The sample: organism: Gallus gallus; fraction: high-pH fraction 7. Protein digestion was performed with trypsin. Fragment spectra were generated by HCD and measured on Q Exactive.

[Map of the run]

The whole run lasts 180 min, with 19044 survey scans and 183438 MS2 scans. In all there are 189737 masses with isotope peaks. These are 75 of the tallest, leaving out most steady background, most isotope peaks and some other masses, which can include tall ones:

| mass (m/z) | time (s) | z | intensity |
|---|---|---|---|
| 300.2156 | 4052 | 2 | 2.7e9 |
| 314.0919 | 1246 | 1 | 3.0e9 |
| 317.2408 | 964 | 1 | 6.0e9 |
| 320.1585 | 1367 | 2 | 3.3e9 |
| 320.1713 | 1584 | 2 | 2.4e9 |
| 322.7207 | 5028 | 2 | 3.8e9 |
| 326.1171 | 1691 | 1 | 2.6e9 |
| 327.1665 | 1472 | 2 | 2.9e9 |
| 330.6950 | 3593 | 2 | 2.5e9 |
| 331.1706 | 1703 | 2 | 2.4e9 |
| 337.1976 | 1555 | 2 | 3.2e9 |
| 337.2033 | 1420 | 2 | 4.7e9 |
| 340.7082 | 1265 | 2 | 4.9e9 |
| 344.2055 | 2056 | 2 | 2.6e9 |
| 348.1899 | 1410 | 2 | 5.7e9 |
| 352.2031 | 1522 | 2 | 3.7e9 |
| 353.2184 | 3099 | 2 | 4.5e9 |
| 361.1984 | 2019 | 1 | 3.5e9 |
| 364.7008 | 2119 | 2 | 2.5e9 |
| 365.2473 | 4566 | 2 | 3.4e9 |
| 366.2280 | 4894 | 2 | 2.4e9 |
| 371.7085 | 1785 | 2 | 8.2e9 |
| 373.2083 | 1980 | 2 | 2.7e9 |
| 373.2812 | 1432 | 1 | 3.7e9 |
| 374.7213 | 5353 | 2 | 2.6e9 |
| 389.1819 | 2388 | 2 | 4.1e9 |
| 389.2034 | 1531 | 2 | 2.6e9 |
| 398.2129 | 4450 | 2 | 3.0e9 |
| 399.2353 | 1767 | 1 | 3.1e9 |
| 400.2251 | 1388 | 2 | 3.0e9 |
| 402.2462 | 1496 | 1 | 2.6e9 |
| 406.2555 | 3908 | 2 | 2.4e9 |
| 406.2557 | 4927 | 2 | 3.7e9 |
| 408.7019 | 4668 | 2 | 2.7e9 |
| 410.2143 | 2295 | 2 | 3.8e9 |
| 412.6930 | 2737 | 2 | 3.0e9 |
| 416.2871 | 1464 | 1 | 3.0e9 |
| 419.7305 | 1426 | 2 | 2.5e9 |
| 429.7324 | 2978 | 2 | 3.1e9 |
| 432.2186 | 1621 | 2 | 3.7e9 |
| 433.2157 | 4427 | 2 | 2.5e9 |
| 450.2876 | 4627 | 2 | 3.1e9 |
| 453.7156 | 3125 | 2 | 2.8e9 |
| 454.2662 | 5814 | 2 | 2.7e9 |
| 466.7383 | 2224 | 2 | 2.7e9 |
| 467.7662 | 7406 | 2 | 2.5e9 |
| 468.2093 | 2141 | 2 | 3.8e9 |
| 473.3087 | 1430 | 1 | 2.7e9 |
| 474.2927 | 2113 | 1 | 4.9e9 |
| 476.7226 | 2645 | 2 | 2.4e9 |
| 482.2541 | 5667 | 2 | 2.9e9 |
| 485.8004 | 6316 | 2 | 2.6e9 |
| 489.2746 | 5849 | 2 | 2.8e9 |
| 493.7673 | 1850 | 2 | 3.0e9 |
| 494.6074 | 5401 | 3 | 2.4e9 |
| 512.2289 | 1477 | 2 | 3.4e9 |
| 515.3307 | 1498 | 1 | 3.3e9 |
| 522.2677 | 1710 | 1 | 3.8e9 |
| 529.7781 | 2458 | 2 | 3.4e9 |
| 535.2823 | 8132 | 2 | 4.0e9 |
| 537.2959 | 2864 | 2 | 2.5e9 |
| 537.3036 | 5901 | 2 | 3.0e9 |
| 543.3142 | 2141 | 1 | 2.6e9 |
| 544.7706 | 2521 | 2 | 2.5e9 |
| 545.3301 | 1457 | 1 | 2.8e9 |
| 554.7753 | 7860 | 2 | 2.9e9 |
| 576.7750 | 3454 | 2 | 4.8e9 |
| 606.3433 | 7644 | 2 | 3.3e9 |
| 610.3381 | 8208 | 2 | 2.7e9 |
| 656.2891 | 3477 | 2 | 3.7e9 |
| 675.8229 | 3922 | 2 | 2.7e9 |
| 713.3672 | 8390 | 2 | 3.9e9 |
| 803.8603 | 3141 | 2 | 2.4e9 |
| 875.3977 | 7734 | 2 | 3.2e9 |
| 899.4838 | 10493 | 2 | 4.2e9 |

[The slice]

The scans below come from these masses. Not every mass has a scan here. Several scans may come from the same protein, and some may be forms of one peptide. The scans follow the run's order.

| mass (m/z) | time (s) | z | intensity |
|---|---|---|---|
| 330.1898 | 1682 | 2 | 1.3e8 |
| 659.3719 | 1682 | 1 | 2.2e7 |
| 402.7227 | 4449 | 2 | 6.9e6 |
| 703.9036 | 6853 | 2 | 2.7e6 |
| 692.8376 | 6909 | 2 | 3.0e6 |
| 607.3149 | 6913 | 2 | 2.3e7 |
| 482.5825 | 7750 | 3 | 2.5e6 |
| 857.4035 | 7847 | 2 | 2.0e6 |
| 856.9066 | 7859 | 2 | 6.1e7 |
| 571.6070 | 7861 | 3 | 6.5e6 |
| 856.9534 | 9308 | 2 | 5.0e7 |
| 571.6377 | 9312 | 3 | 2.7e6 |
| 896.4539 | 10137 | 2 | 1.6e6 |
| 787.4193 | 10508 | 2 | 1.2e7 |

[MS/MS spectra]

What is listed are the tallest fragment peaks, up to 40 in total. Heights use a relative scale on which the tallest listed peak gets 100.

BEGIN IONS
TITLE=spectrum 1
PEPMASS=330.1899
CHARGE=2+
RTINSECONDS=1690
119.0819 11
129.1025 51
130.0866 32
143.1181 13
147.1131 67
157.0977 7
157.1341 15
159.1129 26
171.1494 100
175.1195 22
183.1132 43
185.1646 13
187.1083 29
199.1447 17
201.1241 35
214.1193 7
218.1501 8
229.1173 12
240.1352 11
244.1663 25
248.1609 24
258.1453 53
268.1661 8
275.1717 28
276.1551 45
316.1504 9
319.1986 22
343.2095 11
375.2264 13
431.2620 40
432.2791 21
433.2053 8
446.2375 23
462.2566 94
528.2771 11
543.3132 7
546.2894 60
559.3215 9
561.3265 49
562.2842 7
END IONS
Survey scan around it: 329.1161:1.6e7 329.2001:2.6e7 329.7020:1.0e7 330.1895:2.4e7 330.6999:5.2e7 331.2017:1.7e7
Best match: LDGVGAK (confidence 0.85)
Source protein: DNA polymerase (POLB, A0A8V0ZBR9)
Peaks accounted for: 147.1131 y1, 546.2894 y6, 258.1453 a3, 129.1025 y1-H2O, 431.2620 y5, 201.1241 a2, 130.0866 y1-NH3, 275.1717 y3, 229.1173 b2, 528.2771 y6-H2O, 218.1501 y2, 214.1193 int(GVG)

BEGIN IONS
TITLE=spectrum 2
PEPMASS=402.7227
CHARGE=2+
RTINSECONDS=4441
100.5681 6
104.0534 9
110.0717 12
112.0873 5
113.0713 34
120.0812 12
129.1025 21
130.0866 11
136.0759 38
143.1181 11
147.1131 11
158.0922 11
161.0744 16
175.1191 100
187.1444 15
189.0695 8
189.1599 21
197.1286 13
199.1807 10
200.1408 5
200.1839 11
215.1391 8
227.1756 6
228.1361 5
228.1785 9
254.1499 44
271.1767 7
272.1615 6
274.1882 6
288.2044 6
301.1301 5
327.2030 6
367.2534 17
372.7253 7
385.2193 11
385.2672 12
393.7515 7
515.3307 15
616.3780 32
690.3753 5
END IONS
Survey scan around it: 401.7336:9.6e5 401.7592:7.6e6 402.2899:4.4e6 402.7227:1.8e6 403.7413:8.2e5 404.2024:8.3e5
Best match: unknown

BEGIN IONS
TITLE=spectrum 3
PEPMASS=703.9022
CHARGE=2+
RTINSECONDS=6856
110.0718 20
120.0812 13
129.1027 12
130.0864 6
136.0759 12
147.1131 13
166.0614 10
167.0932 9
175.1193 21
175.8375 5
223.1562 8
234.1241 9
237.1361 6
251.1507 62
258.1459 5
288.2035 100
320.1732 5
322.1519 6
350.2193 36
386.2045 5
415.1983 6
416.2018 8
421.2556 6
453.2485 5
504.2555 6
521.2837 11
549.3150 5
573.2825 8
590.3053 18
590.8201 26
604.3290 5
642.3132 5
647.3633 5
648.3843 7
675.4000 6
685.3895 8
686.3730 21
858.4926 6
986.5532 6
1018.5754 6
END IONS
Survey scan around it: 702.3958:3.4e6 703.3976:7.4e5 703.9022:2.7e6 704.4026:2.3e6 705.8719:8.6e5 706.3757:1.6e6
Best match: no reliable match

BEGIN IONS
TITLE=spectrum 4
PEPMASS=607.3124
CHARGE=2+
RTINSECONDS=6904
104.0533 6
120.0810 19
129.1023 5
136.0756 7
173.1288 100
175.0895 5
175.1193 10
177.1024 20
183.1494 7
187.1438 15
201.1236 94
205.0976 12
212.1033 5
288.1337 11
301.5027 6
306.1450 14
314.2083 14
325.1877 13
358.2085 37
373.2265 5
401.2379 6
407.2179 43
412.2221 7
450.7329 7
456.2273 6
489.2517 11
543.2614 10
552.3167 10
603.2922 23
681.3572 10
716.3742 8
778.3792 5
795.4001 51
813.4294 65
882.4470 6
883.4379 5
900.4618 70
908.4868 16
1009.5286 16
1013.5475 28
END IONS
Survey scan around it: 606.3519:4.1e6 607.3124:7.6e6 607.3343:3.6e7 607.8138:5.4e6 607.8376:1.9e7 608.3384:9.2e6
Best match: GFTINEYTIR (confidence 0.98)
Source protein: DNA polymerase (POLB, A0A8V0ZBR9)
Peaks accounted for: 795.4001 y6, 177.1024 a2, 120.0810 immonium F, 908.4868 y7, 1009.5286 y8, 306.1450 b3, 205.0976 b2, 288.1337 b3-H2O, 681.3572 y5, 552.3167 y4, 175.1193 y1, 136.0756 immonium Y, 778.3792 y6-NH3

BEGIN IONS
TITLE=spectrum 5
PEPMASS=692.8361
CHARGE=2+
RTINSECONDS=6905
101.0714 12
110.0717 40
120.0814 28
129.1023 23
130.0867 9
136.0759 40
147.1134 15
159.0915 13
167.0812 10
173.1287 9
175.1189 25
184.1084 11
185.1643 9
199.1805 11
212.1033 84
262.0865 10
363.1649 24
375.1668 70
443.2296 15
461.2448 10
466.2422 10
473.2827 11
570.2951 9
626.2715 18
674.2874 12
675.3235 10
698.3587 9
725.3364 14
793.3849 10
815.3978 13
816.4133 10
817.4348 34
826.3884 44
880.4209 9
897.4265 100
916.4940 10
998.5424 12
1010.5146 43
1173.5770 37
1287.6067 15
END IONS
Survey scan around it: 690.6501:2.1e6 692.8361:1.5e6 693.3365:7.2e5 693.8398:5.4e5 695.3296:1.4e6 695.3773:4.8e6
Best match: PNYIATVC(cam)GSFR (confidence 0.99)
Source protein: DNA polymerase (POLB, A0A8V0ZBR9)
Peaks accounted for: 897.4265 y8, 212.1033 b2, 375.1668 b3, 826.3884 y7, 1010.5146 y9, 136.0759 immonium Y, 1173.5770 y10, 120.0814 immonium F, 175.1189 y1, 626.2715 y5, 1287.6067 y11, 725.3364 y6, 184.1084 a2, 466.2422 y4

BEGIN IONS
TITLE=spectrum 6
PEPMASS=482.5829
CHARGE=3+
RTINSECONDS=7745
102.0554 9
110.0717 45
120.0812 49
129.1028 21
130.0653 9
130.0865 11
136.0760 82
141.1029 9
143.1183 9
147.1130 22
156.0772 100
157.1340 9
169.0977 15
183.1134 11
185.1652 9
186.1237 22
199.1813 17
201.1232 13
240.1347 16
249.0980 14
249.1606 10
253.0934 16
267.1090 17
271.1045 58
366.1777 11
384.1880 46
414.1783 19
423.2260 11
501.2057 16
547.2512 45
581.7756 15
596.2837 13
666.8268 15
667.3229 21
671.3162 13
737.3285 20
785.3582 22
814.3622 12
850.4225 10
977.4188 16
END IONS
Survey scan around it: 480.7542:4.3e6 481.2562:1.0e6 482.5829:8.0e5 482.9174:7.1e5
Best match: IGLK(cam)YFEDFEK (confidence 0.75)
Source protein: DNA polymerase (POLB, A0A8V0ZBR9), if the peptide is right
Peaks accounted for: 136.0760 immonium Y, 120.0812 immonium F, 147.1130 y1, 129.1028 y1-H2O, 667.3229 y10++ iso1, 977.4188 y7, 666.8268 y10++, 581.7756 y8++, 814.3622 y6, 423.2260 y3, 130.0865 y1-NH3, 102.0554 immonium E, 143.1183 a2

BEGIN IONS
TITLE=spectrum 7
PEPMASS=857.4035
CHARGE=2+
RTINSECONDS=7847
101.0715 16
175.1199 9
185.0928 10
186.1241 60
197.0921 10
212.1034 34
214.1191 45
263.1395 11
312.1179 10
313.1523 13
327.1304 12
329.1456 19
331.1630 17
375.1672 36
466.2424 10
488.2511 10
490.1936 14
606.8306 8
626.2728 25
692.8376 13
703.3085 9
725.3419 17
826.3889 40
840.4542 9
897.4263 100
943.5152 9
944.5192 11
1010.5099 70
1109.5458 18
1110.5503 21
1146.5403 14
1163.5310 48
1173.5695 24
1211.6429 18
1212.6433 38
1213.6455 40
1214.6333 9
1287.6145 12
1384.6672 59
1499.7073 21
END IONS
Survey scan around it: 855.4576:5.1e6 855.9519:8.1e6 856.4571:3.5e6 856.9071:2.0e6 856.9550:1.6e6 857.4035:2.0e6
Best match: NVDPNYIATVC(cam)GSFR picked at isotope +1 (confidence 0.90)
Source protein: DNA polymerase (POLB, A0A8V0ZBR9)
Peaks accounted for: 897.4263 y8, 1010.5099 y9, 186.1241 a2, 1384.6672 y12, 214.1191 b2, 826.3889 y7, 375.1672 int(PNY), 212.1034 int(PN), 626.2728 y5, 1173.5695 y10, 1499.7073 y13, 329.1456 b3, 725.3419 y6, 490.1936 int(DPNY), 692.8376 y12++, 1287.6145 y11, 327.1304 int(DPN), 488.2511 int(PNYI), 466.2424 y4, 197.0921 b2-NH3, 312.1179 b3-NH3, 175.1199 y1, 703.3085 b6

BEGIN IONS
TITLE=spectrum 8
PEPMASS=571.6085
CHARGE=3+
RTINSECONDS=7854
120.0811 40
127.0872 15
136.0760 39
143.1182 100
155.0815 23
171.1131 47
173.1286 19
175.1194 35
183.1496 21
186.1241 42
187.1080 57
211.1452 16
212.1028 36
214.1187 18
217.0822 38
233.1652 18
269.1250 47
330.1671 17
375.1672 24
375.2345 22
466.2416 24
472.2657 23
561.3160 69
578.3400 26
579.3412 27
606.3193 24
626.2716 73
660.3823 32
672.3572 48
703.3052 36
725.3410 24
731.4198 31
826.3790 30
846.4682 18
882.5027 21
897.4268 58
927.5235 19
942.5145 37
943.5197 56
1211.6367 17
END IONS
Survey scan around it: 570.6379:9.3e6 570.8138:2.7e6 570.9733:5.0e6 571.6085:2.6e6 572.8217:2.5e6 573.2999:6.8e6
Against scan 5, the neutral mass is about 328.15 Da heavier. The peaks in common include that scan's y1, y4, y5, y6 and y8. Moved by the same mass: scan 5's b3 to 703.3052 (b6 here).
Best match: NVDPNYIATVC(cam)GSFR (confidence 0.99)
Source protein: DNA polymerase (POLB, A0A8V0ZBR9)
Peaks accounted for: 626.2716 y5, 897.4268 y8, 186.1241 a2, 120.0811 immonium F, 136.0760 immonium Y, 703.3052 b6, 175.1194 y1, 466.2416 y4, 725.3410 y6, 375.1672 int(PNY), 214.1187 b2

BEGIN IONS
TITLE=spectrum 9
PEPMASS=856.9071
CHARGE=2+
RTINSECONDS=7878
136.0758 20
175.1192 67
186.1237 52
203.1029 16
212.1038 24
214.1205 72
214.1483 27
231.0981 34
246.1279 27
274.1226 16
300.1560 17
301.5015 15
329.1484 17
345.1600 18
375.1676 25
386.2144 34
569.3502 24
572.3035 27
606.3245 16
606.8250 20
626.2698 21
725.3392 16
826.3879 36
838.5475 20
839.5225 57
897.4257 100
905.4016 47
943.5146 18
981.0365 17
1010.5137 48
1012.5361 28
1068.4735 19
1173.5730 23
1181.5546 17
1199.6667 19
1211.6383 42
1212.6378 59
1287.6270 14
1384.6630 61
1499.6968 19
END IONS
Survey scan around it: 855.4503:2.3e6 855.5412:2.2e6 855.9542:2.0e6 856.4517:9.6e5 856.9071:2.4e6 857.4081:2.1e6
Same neutral mass as scan 8, at another charge and at about the same time. The peaks in common include scan 8's b2, y1, y5, y6 and y8.
Best match: NVDPNYIATVC(cam)GSFR (confidence 0.99)
Source protein: DNA polymerase (POLB, A0A8V0ZBR9)
Peaks accounted for: 897.4257 y8, 214.1205 b2, 175.1192 y1, 1384.6630 y12, 186.1237 a2, 1010.5137 y9, 826.3879 y7, 375.1676 int(PNY), 212.1038 int(PN), 1173.5730 y10, 626.2698 y5, 136.0758 immonium Y, 1499.6968 y13, 329.1484 b3, 725.3392 y6, 1287.6270 y11

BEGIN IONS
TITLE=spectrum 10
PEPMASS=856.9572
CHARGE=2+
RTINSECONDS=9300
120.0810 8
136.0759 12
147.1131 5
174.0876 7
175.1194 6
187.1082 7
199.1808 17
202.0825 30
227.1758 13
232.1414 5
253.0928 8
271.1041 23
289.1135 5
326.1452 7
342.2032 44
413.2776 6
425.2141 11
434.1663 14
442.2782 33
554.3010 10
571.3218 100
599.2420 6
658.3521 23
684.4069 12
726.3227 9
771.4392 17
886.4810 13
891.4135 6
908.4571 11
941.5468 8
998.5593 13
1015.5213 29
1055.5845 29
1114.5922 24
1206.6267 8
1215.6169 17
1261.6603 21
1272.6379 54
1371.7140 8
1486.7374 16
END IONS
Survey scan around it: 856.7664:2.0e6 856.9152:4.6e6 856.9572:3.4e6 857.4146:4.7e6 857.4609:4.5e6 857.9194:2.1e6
Best match: ILDVGC(cam)GGGLLSEPLGR (confidence 0.99)
Source protein: Ubiquinone biosynthesis O-methyltransferase, mitochondrial (COQ3, A0A8V0XNX8)
Peaks accounted for: 571.3218 y5, 1272.6379 y13, 342.2032 b3, 442.2782 y4, 1055.5845 y11, 658.3521 y6, 1215.6169 y12, 771.4392 y7, 199.1808 a2, 1486.7374 y15, 227.1758 b2, 998.5593 y10, 941.5468 y9, 1371.7140 y14, 175.1194 y1, 232.1414 y2

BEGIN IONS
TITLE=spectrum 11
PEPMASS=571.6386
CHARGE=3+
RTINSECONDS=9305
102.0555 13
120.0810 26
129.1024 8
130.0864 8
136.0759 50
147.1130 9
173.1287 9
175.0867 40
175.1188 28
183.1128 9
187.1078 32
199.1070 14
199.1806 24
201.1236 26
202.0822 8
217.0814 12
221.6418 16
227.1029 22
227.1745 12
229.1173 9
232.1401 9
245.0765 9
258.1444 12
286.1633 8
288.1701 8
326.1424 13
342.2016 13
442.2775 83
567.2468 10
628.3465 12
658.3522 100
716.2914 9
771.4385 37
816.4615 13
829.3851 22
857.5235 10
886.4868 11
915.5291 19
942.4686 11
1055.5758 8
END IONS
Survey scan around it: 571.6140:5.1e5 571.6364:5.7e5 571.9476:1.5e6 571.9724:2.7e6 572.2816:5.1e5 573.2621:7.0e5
Same neutral mass as scan 10, at another charge and at about the same time. Shared peaks include scan 10's b2, b3, y1, y2, y4, y6 and y7.
Best match: ILDVGC(cam)GGGLLSEPLGR (confidence 0.99)
Source protein: Ubiquinone biosynthesis O-methyltransferase, mitochondrial (COQ3, A0A8V0XNX8)
Peaks accounted for: 658.3522 y6, 442.2775 y4, 771.4385 y7, 175.1188 y1, 201.1236 int(LS), 199.1806 a2, 829.3851 b9, 227.1029 int(EP), 221.6418 y4++, 199.1070 int(EP-CO), 342.2016 b3, 102.0555 immonium E, 227.1745 b2, 217.0814 int(SE), 942.4686 b10, 173.1287 int(LS-CO), 229.1173 int(LD), 183.1128 int(LS-H2O), 232.1401 y2, 286.1633 y5++

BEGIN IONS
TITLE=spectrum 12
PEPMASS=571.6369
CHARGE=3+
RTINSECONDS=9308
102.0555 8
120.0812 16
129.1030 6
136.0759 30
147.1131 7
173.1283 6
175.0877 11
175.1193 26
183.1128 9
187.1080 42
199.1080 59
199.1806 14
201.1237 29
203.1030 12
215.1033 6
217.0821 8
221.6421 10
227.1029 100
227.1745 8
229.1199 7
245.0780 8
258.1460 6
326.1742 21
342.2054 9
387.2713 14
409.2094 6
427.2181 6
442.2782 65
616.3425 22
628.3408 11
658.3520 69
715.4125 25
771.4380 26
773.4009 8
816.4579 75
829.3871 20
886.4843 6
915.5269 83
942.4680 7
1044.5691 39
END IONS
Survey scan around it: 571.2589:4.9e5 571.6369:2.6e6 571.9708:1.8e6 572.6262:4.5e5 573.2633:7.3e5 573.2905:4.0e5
Same precursor as scan 11 and at about the same time. Recurring here: that scan's b3, b9, b10, y1, y4, y4++, y6 and y7.
Best match: ILDVGC(cam)GGGLLSEPLGR (confidence 0.90)
Source protein: Ubiquinone biosynthesis O-methyltransferase, mitochondrial (COQ3, A0A8V0XNX8)
Peaks accounted for: 658.3520 y6, 442.2782 y4, 771.4380 y7, 175.1193 y1, 829.3871 b9, 199.1806 a2, 221.6421 y4++, 342.2054 b3, 227.1745 b2, 102.0555 immonium E, 942.4680 b10, 427.2181 int(LSEP)

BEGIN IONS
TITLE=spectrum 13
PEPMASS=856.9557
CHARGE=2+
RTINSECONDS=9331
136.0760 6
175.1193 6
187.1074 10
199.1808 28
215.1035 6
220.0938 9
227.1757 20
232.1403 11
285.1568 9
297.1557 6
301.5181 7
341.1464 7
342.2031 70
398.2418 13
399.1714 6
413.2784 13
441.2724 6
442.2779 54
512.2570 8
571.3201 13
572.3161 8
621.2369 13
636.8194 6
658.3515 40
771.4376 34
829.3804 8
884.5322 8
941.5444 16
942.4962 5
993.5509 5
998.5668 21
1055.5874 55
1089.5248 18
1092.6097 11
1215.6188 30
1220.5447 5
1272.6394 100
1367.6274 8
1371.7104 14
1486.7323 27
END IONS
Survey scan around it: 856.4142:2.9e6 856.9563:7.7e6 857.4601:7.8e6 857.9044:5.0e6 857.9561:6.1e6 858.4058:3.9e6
The same neutral mass as scan 11, at another charge and at about the same time. Recurring here: scan 11's b2, b3, b9, y1, y2, y4, y6 and y7.
Best match: ILDVGC(cam)GGGLLSEPLGR (confidence 0.99)
Source protein: Ubiquinone biosynthesis O-methyltransferase, mitochondrial (COQ3, A0A8V0XNX8)
Peaks accounted for: 1272.6394 y13, 342.2031 b3, 1055.5874 y11, 442.2779 y4, 658.3515 y6, 771.4376 y7, 1215.6188 y12, 199.1808 a2, 1486.7323 y15, 998.5668 y10, 227.1757 b2, 941.5444 y9, 1371.7104 y14, 413.2784 a4, 571.3201 y5, 232.1403 y2, 187.1074 int(DV-CO), 285.1568 int(GGGL), 829.3804 b9, 175.1193 y1, 215.1035 int(DV), 636.8194 y13++, 441.2724 b4

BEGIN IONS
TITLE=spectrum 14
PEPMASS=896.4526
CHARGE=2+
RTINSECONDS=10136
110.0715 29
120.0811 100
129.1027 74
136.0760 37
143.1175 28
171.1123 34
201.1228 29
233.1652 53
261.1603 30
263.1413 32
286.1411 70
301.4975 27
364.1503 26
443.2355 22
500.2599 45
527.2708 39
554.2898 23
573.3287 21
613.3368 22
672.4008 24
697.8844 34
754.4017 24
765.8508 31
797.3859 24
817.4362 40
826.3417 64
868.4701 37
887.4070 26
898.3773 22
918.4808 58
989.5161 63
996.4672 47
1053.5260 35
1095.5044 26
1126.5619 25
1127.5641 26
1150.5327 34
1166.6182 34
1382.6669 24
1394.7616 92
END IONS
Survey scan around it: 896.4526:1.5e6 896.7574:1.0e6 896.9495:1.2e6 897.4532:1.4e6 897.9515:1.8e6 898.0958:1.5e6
Best match: KAPQESLNQGITDFLM (confidence 0.90)
Source protein: DNA polymerase (POLB, A0A8V0ZBR9)
Peaks accounted for: 120.0811 immonium F, 527.2708 b10++, 1053.5260 b10, 1166.6182 b11, 263.1413 y2, 364.1503 int(TDF), 754.4017 b7, 1382.6669 b13, 554.2898 b5

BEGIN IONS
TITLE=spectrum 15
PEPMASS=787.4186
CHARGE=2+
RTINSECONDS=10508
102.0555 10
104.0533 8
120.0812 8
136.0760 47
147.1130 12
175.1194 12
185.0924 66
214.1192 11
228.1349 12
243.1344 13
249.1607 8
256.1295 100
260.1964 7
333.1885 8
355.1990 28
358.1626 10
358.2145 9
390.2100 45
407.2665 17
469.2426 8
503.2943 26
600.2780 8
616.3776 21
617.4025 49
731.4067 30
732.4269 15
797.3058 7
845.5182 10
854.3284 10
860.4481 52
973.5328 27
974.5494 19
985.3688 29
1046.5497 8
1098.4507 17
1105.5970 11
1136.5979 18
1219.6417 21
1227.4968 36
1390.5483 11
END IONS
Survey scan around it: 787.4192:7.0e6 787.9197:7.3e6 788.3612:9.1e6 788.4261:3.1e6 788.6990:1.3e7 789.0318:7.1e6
Best match: (ac)-AAAVNMELDPIFLK (confidence 0.99)
Source protein: Integrator complex subunit 12 (INTS12, A0A8V0XXG2)
Peaks accounted for: 256.1295 b3, 185.0924 b2, 617.4025 y5, 355.1990 b4, 1219.6417 y10, 974.5494 y8, 407.2665 y3, 732.4269 y6, 243.1344 int(EL), 228.1349 a3, 147.1130 y1, 214.1192 int(VN), 1105.5970 y9, 845.5182 y7, 358.1626 int(ELD), 102.0555 immonium E, 358.2145 int(PIF), 120.0812 immonium F, 469.2426 b5, 104.0533 immonium M, 600.2780 b6, 260.1964 y2
Another precursor seems to contribute: GQTEHDEGMLEYLEDLIGSAR (3+), giving 175.1194 y1, 333.1885 y3, 390.2100 y4, 503.2943 y5, 616.3776 y6, 731.4067 y7, 797.3058 b7, 854.3284 b8, 860.4481 y8, 973.5328 y9, 985.3688 b9, 1098.4507 b10, 1136.5979 y10, 1227.4968 b11

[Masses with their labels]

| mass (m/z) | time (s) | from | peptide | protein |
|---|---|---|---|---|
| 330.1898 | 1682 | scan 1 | LDGVGAK | POLB |
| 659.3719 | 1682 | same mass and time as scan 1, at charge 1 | LDGVGAK | POLB |
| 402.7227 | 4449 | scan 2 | no label | - |
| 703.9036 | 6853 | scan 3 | no label | - |
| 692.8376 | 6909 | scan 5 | PNYIATVC(cam)GSFR | POLB |
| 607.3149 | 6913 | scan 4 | GFTINEYTIR | POLB |
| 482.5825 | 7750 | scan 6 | IGLK(cam)YFEDFEK (uncertain) | POLB, if the peptide is right |
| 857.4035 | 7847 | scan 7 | NVDPNYIATVC(cam)GSFR picked at isotope +1 | POLB |
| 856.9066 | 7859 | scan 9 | NVDPNYIATVC(cam)GSFR | POLB |
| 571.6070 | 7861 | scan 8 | NVDPNYIATVC(cam)GSFR | POLB |
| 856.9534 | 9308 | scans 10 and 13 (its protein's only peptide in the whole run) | ILDVGC(cam)GGGLLSEPLGR | COQ3 (rests on one peptide) |
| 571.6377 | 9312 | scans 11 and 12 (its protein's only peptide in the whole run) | ILDVGC(cam)GGGLLSEPLGR | COQ3 (rests on one peptide) |
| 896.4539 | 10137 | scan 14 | KAPQESLNQGITDFLM | POLB |
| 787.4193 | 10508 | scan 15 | (ac)-AAAVNMELDPIFLK | INTS12 |

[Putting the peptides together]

- Scans 1, 4, 5, 7, 8, 9 and 14: 5 peptides of DNA polymerase (POLB, A0A8V0ZBR9). These scans cover residues 101-116, 158-164, 264-278 and 386-395 of its 415 residues. Scan 6 may belong here too.